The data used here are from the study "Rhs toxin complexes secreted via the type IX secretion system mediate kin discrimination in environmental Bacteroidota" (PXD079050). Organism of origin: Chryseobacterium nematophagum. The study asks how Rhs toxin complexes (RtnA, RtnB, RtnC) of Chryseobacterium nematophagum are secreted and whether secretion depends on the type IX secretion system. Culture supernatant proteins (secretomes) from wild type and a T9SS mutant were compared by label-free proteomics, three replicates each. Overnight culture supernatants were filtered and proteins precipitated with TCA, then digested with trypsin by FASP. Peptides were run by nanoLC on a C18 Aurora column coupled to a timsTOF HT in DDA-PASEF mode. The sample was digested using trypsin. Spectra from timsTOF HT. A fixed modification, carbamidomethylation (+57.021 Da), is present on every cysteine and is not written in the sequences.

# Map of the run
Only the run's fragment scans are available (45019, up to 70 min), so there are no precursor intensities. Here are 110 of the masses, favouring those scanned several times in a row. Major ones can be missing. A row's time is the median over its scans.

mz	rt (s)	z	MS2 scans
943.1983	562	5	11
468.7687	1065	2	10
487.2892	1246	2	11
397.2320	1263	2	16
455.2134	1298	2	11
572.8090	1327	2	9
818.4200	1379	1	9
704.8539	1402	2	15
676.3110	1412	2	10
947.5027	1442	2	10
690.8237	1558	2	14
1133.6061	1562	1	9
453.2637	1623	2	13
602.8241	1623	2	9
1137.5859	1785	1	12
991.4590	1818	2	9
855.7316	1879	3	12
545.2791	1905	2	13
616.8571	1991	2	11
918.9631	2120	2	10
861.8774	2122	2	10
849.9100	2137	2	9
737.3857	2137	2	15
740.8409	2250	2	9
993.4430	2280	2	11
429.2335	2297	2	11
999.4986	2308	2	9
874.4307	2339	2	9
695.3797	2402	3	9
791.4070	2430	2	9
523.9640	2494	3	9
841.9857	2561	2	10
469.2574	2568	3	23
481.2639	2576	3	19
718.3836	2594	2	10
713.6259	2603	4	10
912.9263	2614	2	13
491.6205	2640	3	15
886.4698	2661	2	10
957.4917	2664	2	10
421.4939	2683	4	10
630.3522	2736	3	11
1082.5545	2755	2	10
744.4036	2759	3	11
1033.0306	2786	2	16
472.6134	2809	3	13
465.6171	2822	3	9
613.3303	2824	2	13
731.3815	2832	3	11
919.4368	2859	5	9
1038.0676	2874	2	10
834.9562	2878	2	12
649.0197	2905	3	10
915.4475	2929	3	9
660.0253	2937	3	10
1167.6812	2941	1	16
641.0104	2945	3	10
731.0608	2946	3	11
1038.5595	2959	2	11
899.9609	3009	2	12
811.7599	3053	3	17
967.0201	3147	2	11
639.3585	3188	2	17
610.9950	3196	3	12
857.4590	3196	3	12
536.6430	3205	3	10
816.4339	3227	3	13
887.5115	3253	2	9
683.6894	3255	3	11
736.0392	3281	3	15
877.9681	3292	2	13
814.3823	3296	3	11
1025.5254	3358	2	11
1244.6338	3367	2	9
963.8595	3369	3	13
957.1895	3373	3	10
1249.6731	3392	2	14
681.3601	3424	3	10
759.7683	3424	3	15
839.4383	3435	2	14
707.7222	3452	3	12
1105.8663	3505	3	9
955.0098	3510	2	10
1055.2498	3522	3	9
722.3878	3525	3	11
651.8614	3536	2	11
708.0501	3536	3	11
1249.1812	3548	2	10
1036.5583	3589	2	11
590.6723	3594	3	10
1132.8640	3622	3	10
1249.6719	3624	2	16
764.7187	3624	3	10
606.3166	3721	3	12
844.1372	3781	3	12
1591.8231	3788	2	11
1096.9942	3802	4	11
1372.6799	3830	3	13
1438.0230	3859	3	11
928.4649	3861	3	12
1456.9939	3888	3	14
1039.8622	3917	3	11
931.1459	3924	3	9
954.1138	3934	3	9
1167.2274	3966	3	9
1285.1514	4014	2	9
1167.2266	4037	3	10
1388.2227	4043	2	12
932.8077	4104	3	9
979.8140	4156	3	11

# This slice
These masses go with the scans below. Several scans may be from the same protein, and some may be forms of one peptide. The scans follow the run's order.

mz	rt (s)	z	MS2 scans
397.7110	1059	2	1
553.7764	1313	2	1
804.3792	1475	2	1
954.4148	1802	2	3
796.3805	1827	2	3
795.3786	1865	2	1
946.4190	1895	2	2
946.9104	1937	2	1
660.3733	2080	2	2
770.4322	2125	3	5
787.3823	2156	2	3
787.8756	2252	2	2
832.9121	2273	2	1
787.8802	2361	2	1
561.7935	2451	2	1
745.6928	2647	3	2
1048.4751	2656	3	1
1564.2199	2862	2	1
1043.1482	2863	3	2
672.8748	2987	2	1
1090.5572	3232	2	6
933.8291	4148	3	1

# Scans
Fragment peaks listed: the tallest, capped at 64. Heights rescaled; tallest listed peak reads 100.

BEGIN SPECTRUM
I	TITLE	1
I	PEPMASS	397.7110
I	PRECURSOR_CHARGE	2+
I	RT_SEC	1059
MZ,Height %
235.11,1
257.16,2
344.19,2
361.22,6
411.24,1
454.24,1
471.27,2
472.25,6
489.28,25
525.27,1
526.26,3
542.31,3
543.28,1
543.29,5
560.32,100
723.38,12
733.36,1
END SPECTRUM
Likeliest peptide: AYAQSVR (near certain, 99%)
From: Uncharacterized protein (D1632_03640, A0A3M7LEC0)
Peak labels: y5 560.32 | y4 489.28 | y6 723.38 | y4-NH3 472.25 | y3 361.22 | y5-NH3 543.29 | y5-H2O 542.31 | y2-NH3 257.16 | y4-H2O 471.27 | y3-NH3 344.19 | b2 235.11

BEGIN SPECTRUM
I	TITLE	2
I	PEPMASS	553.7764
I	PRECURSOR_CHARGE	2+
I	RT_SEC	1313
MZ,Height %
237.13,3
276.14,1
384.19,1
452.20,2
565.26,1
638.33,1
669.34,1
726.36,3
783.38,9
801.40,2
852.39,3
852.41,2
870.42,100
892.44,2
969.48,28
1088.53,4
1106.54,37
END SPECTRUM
Likeliest peptide: HVSGGSLYMR (near certain, 99%)
From: Uncharacterized protein (D1632_03640, A0A3M7LEC0)
Peak labels: y8 870.42 | prec 1106.54 | y9 969.48 | y7 783.38 | b2 237.13 | y6 726.36 | y3-NH3 452.20 | y8-H2O 852.41 | b8 801.40 | b7 638.33 | y5 669.34

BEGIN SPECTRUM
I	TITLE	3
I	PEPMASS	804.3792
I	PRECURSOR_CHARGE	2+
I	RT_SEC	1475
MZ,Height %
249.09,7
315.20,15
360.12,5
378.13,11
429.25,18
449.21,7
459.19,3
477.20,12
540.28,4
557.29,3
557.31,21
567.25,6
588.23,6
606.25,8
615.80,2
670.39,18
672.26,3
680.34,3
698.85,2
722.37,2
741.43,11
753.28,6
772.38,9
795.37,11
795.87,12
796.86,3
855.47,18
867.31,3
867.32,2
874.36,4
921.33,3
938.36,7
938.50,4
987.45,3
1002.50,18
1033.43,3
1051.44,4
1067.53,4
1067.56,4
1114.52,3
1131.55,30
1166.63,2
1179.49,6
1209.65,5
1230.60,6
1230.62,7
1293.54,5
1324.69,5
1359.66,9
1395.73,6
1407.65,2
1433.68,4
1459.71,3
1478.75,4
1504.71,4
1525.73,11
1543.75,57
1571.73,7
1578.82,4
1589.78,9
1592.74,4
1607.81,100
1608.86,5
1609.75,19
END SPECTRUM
Likeliest peptide: M(ox)TEVEM(ox)NAIQNPAK (near certain, 99%)
From: Uncharacterized protein (D1632_03640, A0A3M7LEC0)
Peak labels: y10 1131.55 | y5 557.31 | y9 1002.50 | y6 670.39 | y4 429.25 | y8 855.47 | y3 315.20 | b4 477.20 | prec-NH3^2 795.87 | y7 741.43 | b3 378.13 | prec-H2O^2 795.37 | y12 1359.66 | prec-CH4SO^2 772.38 | b5 606.25 | b8 938.36 | a4 449.21 | y11 1230.62 | b2 249.09 | b6 753.28 | b5-H2O 588.23 | b10 1179.49 | b11 1293.54 | b3-H2O 360.12 | b8-CH4SO 874.36 | y5-NH3 540.28 | y9-CH4SO 938.50 | b9 1051.44 | b8-NH3 921.33 | y12^2 680.34 | b4-H2O 459.19 | b9-CH4SO 987.45 | y10-NH3 1114.52 | b9-H2O 1033.43 | b7 867.32 | y11^2 615.80

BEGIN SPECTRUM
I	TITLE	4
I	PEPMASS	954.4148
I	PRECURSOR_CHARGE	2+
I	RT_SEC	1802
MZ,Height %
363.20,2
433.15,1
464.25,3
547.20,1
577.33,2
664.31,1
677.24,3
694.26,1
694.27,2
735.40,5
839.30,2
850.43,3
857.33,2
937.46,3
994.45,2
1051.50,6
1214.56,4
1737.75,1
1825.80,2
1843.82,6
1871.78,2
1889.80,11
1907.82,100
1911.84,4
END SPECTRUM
Likeliest peptide: M(ox)GGGNNFYNSDGTLTSTR (near certain, 99%)
From: Uncharacterized protein (D1632_03640, A0A3M7LEC0)
Peak labels: prec 1907.82 | y10 1051.50 | y7 735.40 | y11 1214.56 | y9 937.46 | y8 850.43 | y4 464.25 | b7-NH3 677.24 | y3 363.20 | y5 577.33 | b8-H2O 839.30 | b8 857.33 | b6 547.20 | b7 694.26 | b5 433.15

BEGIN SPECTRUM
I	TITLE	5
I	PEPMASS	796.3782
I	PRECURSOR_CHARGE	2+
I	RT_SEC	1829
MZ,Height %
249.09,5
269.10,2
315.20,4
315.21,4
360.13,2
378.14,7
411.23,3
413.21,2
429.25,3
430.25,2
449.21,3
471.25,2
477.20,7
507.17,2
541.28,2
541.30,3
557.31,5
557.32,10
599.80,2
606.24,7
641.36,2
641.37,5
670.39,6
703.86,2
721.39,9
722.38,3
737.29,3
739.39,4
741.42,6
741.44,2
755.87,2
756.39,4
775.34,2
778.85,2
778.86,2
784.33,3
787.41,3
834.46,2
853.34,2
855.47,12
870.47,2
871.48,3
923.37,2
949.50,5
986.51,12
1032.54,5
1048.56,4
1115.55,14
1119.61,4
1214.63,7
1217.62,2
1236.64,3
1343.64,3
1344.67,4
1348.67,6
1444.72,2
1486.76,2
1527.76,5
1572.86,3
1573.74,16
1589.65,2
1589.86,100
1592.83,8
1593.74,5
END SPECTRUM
Relative to scan 3, the neutral mass is about 16.00 Da lighter. Shared peaks include scan 3's b4, b5, y3, y4, y5, y6, y7 and y8. Shifted by that mass: that scan's b6 to 737.29, y9 to 986.51, y10 to 1115.55, y11 to 1214.63, y12 to 1343.64.
Likeliest peptide: M(ox)TEVEMNAIQNPAK (near certain, 99%)
From: Uncharacterized protein (D1632_03640, A0A3M7LEC0)
Peak labels: y10 1115.55 | y9 986.51 | y8 855.47 | b5 606.24 | y11 1214.63 | b3 378.14 | b4 477.20 | y6 670.39 | y7 741.42 | y5 557.31 | b2 249.09 | y3 315.21 | y12 1343.64 | y4 429.25 | b6 737.29 | a4 449.21 | b3-H2O 360.13 | y13 1444.72

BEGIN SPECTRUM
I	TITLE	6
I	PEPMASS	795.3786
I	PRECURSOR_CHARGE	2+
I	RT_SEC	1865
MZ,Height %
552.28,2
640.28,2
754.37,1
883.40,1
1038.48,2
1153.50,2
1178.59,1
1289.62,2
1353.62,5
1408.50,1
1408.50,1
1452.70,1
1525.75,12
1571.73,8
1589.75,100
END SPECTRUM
Likeliest peptide: HVSLDGNNLGFM(ox)GGR (very likely, 90%)
From: Uncharacterized protein (D1632_03640, A0A3M7LEC0)
Peak labels: prec 1589.75 | y13 1353.62 | y6 640.28 | y10 1038.48 | y11 1153.50 | b5 552.28 | y13-CH4SO 1289.62 | y14 1452.70

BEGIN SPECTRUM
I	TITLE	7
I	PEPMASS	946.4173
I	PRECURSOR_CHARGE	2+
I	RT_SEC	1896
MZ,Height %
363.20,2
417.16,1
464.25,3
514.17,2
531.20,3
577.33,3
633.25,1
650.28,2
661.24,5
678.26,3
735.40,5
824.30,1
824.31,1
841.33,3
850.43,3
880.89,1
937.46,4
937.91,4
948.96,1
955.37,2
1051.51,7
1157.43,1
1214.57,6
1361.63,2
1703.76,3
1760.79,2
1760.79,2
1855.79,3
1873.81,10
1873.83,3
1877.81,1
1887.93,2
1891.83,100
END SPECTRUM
Against scan 4, this peptide measures about 16.00 Da lighter. Recurring here: that scan's y3, y4, y5, y7, y8, y9, y10 and y11. Shifted by that mass: that scan's b5 to 417.16, b6 to 531.20, b7 to 678.26, b8 to 841.33.
Likeliest peptide: MGGGNNFYNSDGTLTSTR (near certain, 99%)
From: Uncharacterized protein (D1632_03640, A0A3M7LEC0)
Peak labels: prec 1891.83 | y10 1051.51 | y11 1214.57 | y7 735.40 | b7-NH3 661.24 | y9 937.46 | prec-NH3^2 937.91 | y8 850.43 | y4 464.25 | b8 841.33 | b6 531.20 | y5 577.33 | b7 678.26 | y16 1703.76 | y3 363.20 | y17 1760.79 | b6-NH3 514.17 | a7 650.28 | y12 1361.63 | b9 955.37 | b11 1157.43 | b5 417.16 | b8-NH3 824.31 | y17^2 880.89

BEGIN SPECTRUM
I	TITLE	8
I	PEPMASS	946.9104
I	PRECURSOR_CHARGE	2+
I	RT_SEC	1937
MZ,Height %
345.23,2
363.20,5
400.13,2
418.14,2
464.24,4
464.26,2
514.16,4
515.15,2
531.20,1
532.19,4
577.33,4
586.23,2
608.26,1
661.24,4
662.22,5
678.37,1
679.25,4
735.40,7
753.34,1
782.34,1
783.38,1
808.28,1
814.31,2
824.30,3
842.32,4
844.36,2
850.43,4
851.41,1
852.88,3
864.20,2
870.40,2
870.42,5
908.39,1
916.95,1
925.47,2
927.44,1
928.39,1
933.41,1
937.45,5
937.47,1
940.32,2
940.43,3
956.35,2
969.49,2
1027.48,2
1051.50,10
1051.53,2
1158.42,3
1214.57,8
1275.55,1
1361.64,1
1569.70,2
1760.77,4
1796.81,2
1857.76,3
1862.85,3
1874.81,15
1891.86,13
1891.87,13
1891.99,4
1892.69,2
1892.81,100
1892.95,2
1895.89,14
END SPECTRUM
Against scan 7, this peptide measures about 0.99 Da heavier. The peaks in common include scan 7's y4, y5, y7, y8, y9, y10, y11 and y12. Moved by the same mass: that scan's b5 to 418.14, b6 to 532.19, b7 to 679.25, b8 to 842.32, b9 to 956.35.
Likeliest peptide: MGGGN(deam)NFYNSDGTLTSTR (very likely, 85%)
From: Uncharacterized protein (D1632_03640, A0A3M7LEC0)
Peak labels: prec 1892.81 | y10 1051.50 | y11 1214.57 | y7 735.40 | y3 363.20 | b7-NH3 662.22 | y9 937.45 | y8 850.43 | b7-H2O 661.24 | b8 842.32 | y4 464.24 | b6 532.19 | y5 577.33 | b7 679.25 | b8-H2O 824.30 | b11 1158.42 | y16^2 852.88 | b6-NH3 515.15 | b5-H2O 400.13 | b5 418.14 | y16-NH3^2 844.36 | b9 956.35 | y6 678.37 | y12 1361.64

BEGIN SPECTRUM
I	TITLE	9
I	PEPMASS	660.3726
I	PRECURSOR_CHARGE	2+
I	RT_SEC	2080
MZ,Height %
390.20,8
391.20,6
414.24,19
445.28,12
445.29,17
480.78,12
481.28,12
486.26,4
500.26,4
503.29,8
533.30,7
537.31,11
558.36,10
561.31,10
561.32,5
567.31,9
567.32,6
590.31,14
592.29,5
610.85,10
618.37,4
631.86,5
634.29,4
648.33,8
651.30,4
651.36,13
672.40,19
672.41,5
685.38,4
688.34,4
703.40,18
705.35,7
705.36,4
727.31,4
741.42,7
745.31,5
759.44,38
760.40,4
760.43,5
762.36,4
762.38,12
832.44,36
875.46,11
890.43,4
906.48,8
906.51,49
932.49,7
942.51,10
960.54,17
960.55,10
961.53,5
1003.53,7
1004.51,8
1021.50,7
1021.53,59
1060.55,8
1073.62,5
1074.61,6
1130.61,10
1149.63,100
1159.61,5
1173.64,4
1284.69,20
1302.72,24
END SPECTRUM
Likeliest peptide: GLKDFSNLGQIK (near certain, 99%)
From: Protein glutaminase domain-containing protein (D1631_06395, A0A3M7TDC2)
Peak labels: y10 1149.63 | y9 1021.53 | y8 906.51 | y7 759.44 | b4 414.24 | y6 672.40 | prec-H2O^2 651.36 | y4 445.28 | b7 762.38 | b8 875.46 | y5 558.36 | b5 561.31 | b10 1060.55 | b6 648.33 | y9-NH3 1004.51 | y7-H2O 741.42 | b9 932.49 | y9-H2O 1003.53 | int KDF 391.20 | y11^2 631.86 | b11 1173.64

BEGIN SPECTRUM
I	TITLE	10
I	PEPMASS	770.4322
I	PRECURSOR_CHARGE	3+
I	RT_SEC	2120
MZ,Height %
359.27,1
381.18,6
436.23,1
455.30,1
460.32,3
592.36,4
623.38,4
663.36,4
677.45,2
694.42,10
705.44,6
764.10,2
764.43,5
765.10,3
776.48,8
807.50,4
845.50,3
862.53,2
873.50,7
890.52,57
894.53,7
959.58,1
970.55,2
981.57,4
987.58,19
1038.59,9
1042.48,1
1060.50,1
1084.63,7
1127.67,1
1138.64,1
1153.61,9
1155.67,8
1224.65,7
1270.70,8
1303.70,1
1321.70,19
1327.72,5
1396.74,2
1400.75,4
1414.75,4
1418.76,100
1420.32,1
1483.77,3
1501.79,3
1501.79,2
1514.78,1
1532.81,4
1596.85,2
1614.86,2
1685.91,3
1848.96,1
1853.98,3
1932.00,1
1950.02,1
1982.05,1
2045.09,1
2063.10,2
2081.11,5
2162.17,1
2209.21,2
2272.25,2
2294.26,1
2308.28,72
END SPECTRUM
Likeliest peptide: unassigned
Some peaks fit a peptide that may have been co-isolated: VKVQHIANPPADGSSIAYTLVK/3 at m/z 770.08, with y3 359.27 | b4 455.30 | y4 460.32 | b5 592.36 | y5 623.38 | y6 694.42 | b6 705.44 | b7 776.48 | y7 807.50 | b8 890.52 | y8 894.53 | y9 981.57 | b9 987.58 | y10 1038.59 | b10 1084.63 | y11 1153.61 | b11 1155.67 | y12 1224.65 | b12 1270.70 | y13 1321.70 | b14 1414.75 | b15 1501.79 | b16 1614.86 | b17 1685.91 | b18 1848.96 | y18 1853.98 | b19 1950.02 | b20 2063.10 | y20 2081.11 | b21 2162.17 | y21 2209.21

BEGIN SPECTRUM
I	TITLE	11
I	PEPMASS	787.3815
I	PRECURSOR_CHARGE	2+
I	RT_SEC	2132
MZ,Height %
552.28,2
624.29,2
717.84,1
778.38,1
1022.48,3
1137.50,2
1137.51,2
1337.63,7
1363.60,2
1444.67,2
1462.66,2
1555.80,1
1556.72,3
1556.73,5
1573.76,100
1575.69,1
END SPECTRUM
Compared with scan 6, the neutral mass is about 15.99 Da lighter. Shared peaks include scan 6's b5. Shifted by that mass: scan 6's y6 to 624.29, y10 to 1022.48, y11 to 1137.51, y13 to 1337.63.
Likeliest peptide: HVSLDGNNLGFMGGR (very likely, 90%)
From: Uncharacterized protein (D1632_03640, A0A3M7LEC0)
Peak labels: prec 1573.76 | y13 1337.63 | y10 1022.48 | y6 624.29 | b5 552.28 | y11 1137.51 | prec-H2O^2 778.38

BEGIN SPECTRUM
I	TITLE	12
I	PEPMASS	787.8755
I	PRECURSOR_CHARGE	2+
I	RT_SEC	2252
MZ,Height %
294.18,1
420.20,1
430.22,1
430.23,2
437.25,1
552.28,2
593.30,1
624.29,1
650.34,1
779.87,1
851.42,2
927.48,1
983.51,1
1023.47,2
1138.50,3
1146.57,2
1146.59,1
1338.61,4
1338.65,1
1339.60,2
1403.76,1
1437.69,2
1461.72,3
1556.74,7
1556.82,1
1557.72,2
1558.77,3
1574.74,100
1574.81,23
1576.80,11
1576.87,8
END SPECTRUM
Compared with scan 11, the neutral mass is about 0.99 Da heavier. Shared peaks include that scan's b5 and y6. Moved by the same mass: that scan's y10 to 1023.47, y11 to 1138.50, y13 to 1338.61.
Likeliest peptide: HVSLDGN(deam)NLGFMGGR (very likely, 85%)
From: Uncharacterized protein (D1632_03640, A0A3M7LEC0)
Peak labels: prec 1574.74 | y13 1338.61 | y11 1138.50 | y14 1437.69 | y10 1023.47 | y8 851.42 | b5 552.28 | b4 437.25 | y6 624.29 | y4 420.20

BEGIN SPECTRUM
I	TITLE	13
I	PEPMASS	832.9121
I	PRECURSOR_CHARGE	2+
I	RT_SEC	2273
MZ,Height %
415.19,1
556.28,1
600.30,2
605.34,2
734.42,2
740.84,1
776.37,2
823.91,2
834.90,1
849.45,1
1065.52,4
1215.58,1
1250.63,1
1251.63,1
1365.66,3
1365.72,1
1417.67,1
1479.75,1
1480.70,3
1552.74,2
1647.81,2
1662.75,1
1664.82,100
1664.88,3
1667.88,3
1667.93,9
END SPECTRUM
Likeliest peptide: IADDGKSEDDLAFLR (very likely, 90%)
From: Phenylacetate-CoA oxygenase subunit PaaI (paaI, A0A3M7LE12)
Peak labels: prec 1664.82 | y9 1065.52 | y13 1480.70 | y12 1365.66 | b6 600.30 | y14^2 776.37 | prec-H2O^2 823.91 | y6 734.42 | y13^2 740.84 | y11 13C 1251.63 | y11 1250.63 | y7 849.45 | b4 415.19

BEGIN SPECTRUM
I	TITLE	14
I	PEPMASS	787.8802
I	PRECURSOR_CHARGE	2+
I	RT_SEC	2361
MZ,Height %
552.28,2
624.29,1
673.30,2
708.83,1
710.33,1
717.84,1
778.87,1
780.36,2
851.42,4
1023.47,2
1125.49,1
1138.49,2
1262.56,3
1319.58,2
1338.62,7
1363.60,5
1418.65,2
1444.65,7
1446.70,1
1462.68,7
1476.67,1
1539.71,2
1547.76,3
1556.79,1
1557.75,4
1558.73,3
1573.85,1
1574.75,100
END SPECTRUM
Same precursor as scan 12, but 2 min later. Recurring here: that scan's b5, y6, y8, y10, y11 and y13.
Likeliest peptide: HVSLDGN(deam)NLGFMGGR (likely, 80%)
From: Uncharacterized protein (D1632_03640, A0A3M7LEC0), if the peptide is right
Peak labels: prec 1574.75 | y13 1338.62 | y8 851.42 | b5 552.28 | y10 1023.47 | y11 1138.49 | y6 624.29 | prec-H2O^2 778.87

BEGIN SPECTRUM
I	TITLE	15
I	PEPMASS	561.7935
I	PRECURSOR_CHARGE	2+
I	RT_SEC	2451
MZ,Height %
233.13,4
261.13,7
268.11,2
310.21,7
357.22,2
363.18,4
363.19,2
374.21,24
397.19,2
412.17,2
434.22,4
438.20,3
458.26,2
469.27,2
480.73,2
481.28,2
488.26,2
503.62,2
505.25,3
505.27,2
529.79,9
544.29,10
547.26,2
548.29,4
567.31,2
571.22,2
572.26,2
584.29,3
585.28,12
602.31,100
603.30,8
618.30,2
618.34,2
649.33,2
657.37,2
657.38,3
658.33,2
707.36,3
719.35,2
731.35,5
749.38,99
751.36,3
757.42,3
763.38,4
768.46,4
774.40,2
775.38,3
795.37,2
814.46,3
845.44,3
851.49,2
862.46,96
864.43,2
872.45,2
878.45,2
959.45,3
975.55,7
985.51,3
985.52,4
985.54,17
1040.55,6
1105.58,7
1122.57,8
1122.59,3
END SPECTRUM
Likeliest peptide: M(ox)IIFPAAGMR (near certain, 99%)
From: Uncharacterized protein (D1632_03640, A0A3M7LEC0)
Peak labels: y6 602.31 | y7 749.38 | y8 862.46 | b3 374.21 | y6-NH3 585.28 | b2 261.13 | b3-CH4SO 310.21 | y9 975.55 | y3 363.18 | a2 233.13 | y4 434.22 | y8-NH3 845.44 | y5 505.25 | prec 1122.59 | b5 618.34

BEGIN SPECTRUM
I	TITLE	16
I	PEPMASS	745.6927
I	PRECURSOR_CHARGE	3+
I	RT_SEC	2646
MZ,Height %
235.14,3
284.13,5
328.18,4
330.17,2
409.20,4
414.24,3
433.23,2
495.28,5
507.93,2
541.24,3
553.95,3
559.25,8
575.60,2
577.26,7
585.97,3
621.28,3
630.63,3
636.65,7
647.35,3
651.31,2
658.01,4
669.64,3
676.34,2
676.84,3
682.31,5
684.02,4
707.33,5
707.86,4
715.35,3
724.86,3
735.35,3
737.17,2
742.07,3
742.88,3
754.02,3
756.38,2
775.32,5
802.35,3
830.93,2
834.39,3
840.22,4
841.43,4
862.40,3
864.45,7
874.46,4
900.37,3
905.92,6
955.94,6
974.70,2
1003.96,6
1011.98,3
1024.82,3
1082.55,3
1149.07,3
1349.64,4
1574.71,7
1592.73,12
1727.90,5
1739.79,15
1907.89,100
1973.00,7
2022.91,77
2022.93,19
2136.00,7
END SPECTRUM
Likeliest peptide: VIDPAFQDTPMSVKEWEDK (near certain, 99%)
From: Protein glutaminase domain-containing protein (D1631_06395, A0A3M7TDC2)
Peak labels: y16 1907.89 | y17 2022.91 | y14 1739.79 | y13 1592.73 | y4-H2O 559.25 | y4 577.26 | y18 2136.00 | y13-H2O 1574.71 | y15^2 905.92 | int DPA 284.13 | y11 1349.64 | b3 328.18 | y17^2 1011.98 | y6 834.39 | b14-H2O^2 756.38

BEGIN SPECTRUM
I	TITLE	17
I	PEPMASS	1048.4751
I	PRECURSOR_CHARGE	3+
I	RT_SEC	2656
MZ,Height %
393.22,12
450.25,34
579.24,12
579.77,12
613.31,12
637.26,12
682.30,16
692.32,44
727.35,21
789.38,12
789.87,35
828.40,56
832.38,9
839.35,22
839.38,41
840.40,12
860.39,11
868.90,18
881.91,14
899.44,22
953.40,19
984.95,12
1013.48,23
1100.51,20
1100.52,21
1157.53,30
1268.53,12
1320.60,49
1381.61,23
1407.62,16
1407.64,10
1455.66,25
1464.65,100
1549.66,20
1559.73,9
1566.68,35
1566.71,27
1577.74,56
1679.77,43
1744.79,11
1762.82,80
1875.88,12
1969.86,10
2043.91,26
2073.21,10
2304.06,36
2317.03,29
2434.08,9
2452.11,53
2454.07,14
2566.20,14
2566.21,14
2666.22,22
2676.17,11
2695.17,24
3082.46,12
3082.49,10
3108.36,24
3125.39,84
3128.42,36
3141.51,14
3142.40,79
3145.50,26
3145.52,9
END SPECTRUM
Likeliest peptide: AEYNTLM(ox)NNNSLGQIGSYGSNATNYGFAR (near certain, 99%)
From: Uncharacterized protein (D1632_03640, A0A3M7LEC0)
Peak labels: y14 1464.65 | y17 1762.82 | y7 828.40 | y15 1577.74 | y23 2452.11 | y12 1320.60 | b6 692.32 | b15 1679.77 | b14 1566.68 | y4 450.25 | y11 1157.53 | b19 2043.91 | b12 1381.61 | y9 1013.48 | b7 839.35 | y8 899.44 | y25 2666.22 | y6 727.35 | b14-NH3 1549.66 | y10 1100.51 | b8 953.40 | y13 1407.62 | y17^2 881.91 | y15^2 789.38 | b11 1268.53 | b5 579.24 | y3 393.22 | y18 1875.88 | y5 613.31 | y17-H2O 1744.79 | b25-H2O 2676.17 | b18-NH3 1969.86 | y23-H2O 2434.08 | y15-H2O 1559.73

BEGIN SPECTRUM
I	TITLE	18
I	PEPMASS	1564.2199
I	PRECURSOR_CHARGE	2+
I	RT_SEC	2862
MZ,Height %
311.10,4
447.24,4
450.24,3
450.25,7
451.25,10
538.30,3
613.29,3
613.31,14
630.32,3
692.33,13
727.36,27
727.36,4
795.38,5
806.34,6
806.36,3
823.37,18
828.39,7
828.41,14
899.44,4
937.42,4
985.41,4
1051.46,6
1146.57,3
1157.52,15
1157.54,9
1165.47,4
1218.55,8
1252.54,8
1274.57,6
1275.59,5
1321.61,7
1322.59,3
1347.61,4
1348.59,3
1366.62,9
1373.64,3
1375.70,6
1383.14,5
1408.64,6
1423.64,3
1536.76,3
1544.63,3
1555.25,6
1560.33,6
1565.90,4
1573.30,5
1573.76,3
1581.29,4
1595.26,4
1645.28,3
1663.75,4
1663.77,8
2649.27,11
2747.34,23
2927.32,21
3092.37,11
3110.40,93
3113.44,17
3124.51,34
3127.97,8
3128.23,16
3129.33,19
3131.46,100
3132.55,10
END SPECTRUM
Compared with scan 17, this peptide measures about 15.98 Da lighter. The peaks in common include that scan's b6, y4, y5, y6, y7, y8 and y11. Moved by the same mass: scan 17's b7 to 823.37, b8 to 937.42, b11 to 1252.54, b15 to 1663.77.
Likeliest peptide: AEYNTLMNNNSLGQIGSYGSNATNYGFAR (near certain, 99%)
From: Uncharacterized protein (D1632_03640, A0A3M7LEC0)
Peak labels: y6 727.36 | y27 2927.32 | b7 823.37 | y11 1157.52 | y5 613.31 | b6 692.33 | b11 1252.54 | b15 1663.77 | y23^2 1218.55 | y7 828.39 | y4 450.25 | b7-NH3 806.34 | b9 1051.46 | b8 937.42 | b12-H2O 1347.61 | y8 899.44 | b10 1165.47 | b12-NH3 1348.59 | y26-H2O^2 1373.64

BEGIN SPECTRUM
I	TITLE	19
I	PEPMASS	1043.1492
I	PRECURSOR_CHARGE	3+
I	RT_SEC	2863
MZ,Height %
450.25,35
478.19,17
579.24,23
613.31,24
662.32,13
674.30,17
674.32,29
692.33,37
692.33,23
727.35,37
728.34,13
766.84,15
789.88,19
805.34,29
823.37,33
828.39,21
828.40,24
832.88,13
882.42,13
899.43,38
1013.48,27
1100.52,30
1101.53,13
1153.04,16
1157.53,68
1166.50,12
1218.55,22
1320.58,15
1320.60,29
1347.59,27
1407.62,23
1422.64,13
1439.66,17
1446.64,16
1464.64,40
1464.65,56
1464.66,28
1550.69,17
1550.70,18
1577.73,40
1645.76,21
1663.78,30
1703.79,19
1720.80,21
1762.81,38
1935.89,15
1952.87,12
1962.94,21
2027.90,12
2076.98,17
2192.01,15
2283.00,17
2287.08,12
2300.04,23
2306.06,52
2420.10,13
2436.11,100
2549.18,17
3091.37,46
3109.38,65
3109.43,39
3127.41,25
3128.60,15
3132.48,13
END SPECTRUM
The same neutral mass as scan 18, in a different charge state and at about the same time. Shared peaks include scan 18's b15, y4, y5, y6, y7, y8, y11 and y23^2.
Likeliest peptide: AEYNTLMNNNSLGQIGSYGSNATNYGFAR (near certain, 99%)
From: Uncharacterized protein (D1632_03640, A0A3M7LEC0)
Peak labels: y23 2436.11 | y11 1157.53 | y14 1464.65 | y15 1577.73 | y17 1762.81 | y8 899.43 | y6 727.35 | b6 692.33 | y4 450.25 | b7 823.37 | y10 1100.52 | b15 1663.78 | b6-H2O 674.32 | y12 1320.60 | y9 1013.48 | b12-H2O 1347.59 | prec 3127.41 | y7 828.40 | y5 613.31 | y13 1407.62 | b22 2300.04 | b5 579.24 | y23^2 1218.55 | b15-H2O 1645.76 | y19 1962.94 | b16 1720.80 | b16-NH3 1703.79 | y24 2549.18 | b4 478.19 | y20 2076.98 | b22-NH3 2283.00 | b14 1550.69 | y22^2 1153.04 | y14-H2O 1446.64 | b13 1422.64 | y8-NH3 882.42 | b18-H2O 1952.87 | b19 2027.90 | y22-H2O 2287.08

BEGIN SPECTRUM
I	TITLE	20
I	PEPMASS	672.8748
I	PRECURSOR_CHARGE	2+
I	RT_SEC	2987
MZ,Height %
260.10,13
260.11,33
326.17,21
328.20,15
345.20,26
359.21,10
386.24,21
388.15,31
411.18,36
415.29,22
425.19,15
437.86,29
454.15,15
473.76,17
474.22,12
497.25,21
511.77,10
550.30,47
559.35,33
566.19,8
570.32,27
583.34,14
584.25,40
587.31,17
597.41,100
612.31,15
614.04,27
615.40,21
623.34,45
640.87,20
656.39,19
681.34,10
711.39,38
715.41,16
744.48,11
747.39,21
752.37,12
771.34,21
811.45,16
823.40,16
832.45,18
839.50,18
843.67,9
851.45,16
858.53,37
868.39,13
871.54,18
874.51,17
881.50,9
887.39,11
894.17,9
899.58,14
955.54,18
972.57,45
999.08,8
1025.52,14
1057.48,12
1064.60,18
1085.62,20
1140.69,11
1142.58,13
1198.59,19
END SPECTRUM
Likeliest peptide: MGAINNFPIVLR (very likely, 90%)
From: GEVED domain-containing protein (D1632_14025, A0A3M7L9K3)
Peak labels: y5 597.41 | y8 972.57 | b6-NH3 584.25 | y7 858.53 | b3 260.11 | y10-NH3^2 570.32 | y8-NH3 955.54 | y6 744.48

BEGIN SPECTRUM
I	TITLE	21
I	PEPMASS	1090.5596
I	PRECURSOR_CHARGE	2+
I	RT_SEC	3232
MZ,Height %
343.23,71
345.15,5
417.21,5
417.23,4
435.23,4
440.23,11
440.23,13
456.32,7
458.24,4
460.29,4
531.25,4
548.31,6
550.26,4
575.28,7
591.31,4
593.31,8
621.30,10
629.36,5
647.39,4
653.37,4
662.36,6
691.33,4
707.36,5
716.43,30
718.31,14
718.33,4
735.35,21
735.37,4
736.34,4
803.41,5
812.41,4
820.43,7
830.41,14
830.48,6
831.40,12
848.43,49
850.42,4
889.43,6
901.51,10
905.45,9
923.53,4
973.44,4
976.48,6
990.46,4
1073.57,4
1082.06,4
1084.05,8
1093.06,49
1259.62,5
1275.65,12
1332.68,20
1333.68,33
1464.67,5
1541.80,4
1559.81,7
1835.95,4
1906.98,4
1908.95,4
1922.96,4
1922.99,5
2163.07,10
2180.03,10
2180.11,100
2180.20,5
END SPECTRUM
Likeliest peptide: AWSLYNIGADTSANPYIPVK (near certain, 99%)
From: Uncharacterized protein (D1632_03640, A0A3M7LEC0)
Peak labels: prec 2180.11 | y3 343.23 | b7 848.43 | y6 716.43 | b6 735.35 | y13 1332.68 | b6-NH3 718.31 | b7-H2O 830.41 | b7-NH3 831.40 | y12 1275.65 | b4-H2O 440.23 | b5 621.30 | y8 901.51 | b8 905.45 | a5 593.31 | y4 456.32 | y15 1559.81 | a7 820.43 | b9 976.48 | y7 830.48 | b14 1464.67 | y18 1922.99 | b3 345.15 | b4 458.24 | int WSLY 550.26 | y17 1835.95 | y15-H2O 1541.80

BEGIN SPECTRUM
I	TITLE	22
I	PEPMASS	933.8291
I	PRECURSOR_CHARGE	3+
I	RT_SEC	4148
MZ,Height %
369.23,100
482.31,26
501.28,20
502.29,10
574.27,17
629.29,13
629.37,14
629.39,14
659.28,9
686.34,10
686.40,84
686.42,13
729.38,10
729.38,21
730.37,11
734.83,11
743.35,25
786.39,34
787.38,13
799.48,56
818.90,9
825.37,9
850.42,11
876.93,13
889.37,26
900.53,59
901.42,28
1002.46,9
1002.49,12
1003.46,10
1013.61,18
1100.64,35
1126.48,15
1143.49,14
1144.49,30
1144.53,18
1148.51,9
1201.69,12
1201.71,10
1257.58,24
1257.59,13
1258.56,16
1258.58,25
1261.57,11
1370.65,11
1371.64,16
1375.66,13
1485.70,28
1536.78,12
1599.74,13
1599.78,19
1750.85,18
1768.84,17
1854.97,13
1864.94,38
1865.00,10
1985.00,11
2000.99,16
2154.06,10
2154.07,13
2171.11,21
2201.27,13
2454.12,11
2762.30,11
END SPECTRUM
Likeliest peptide: IGM(ox)GTNSPDPSALLDLTSLTLGFLPPR (toss-up, 50%) / IGM(ox)GTNSPDPSAILDLTSLTLGFLPPR (toss-up, 50%)
The I/L forms fit the peaks equally well.
From: Uncharacterized protein (D1632_03640, A0A3M7LEC0)
Peak labels, taking the likeliest candidate: y3 369.23 | y6 686.40 | y8 900.53 | y7 799.48 | y10 1100.64 | b12 1144.49 | b15 1485.70 | b9 889.37 | y4 482.31 | b13 13C 1258.58 | b13 1257.58 | b22 2171.11 | y9 1013.61 | b18-H2O 1768.84 | b20 2000.99 | b12-H2O 1126.48 | y5 629.37 | b22-NH3 2154.07 | y11 1201.69 | b14 1370.65 | b7-H2O 659.28

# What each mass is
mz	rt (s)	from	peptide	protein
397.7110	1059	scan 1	AYAQSVR	Uncharacterized protein (A0A3M7LEC0)
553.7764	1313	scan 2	HVSGGSLYMR	Uncharacterized protein (A0A3M7LEC0)
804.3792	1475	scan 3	M(ox)TEVEM(ox)NAIQNPAK	Uncharacterized protein (A0A3M7LEC0)
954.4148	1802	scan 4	M(ox)GGGNNFYNSDGTLTSTR	Uncharacterized protein (A0A3M7LEC0)
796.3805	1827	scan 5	M(ox)TEVEMNAIQNPAK	Uncharacterized protein (A0A3M7LEC0)
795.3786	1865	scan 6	HVSLDGNNLGFM(ox)GGR	Uncharacterized protein (A0A3M7LEC0)
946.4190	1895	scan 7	MGGGNNFYNSDGTLTSTR	Uncharacterized protein (A0A3M7LEC0)
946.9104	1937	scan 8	MGGGN(deam)NFYNSDGTLTSTR	Uncharacterized protein (A0A3M7LEC0)
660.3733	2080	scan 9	GLKDFSNLGQIK	Protein glutaminase domain-containing protein (A0A3M7TDC2)
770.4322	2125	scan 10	no label	-
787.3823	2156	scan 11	HVSLDGNNLGFMGGR	Uncharacterized protein (A0A3M7LEC0)
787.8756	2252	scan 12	HVSLDGN(deam)NLGFMGGR	Uncharacterized protein (A0A3M7LEC0)
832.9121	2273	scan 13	IADDGKSEDDLAFLR	paaI
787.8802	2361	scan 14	HVSLDGN(deam)NLGFMGGR (uncertain)	Uncharacterized protein (A0A3M7LEC0), if the peptide is right
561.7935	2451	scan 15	M(ox)IIFPAAGMR	Uncharacterized protein (A0A3M7LEC0)
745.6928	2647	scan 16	VIDPAFQDTPMSVKEWEDK	Protein glutaminase domain-containing protein (A0A3M7TDC2)
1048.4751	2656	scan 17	AEYNTLM(ox)NNNSLGQIGSYGSNATNYGFAR	Uncharacterized protein (A0A3M7LEC0)
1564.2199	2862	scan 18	AEYNTLMNNNSLGQIGSYGSNATNYGFAR	Uncharacterized protein (A0A3M7LEC0)
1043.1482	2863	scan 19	AEYNTLMNNNSLGQIGSYGSNATNYGFAR	Uncharacterized protein (A0A3M7LEC0)
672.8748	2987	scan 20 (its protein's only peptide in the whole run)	MGAINNFPIVLR	GEVED domain-containing protein (A0A3M7L9K3) (rests on one peptide)
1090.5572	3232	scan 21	AWSLYNIGADTSANPYIPVK	Uncharacterized protein (A0A3M7LEC0)
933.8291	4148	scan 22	IGM(ox)GTNSPDPSALLDLTSLTLGFLPPR (I or L uncertain)	Uncharacterized protein (A0A3M7LEC0)

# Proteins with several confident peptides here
- Scans 1, 2, 3, 4, 5, 6, 7, 8, 11, 12, 15, 17, 18, 19, 21 and 22: 9 peptides of Uncharacterized protein (D1632_03640, A0A3M7LEC0). These scans cover residues 110-183, 440-459, 524-552, 560-579 and 614-620 of its 624 residues. Scan 14 may belong here too.
- Scans 9 and 16: 2 peptides of Protein glutaminase domain-containing protein (D1631_06395, A0A3M7TDC2). These scans cover residues 133-144 and 239-257 of its 318 residues.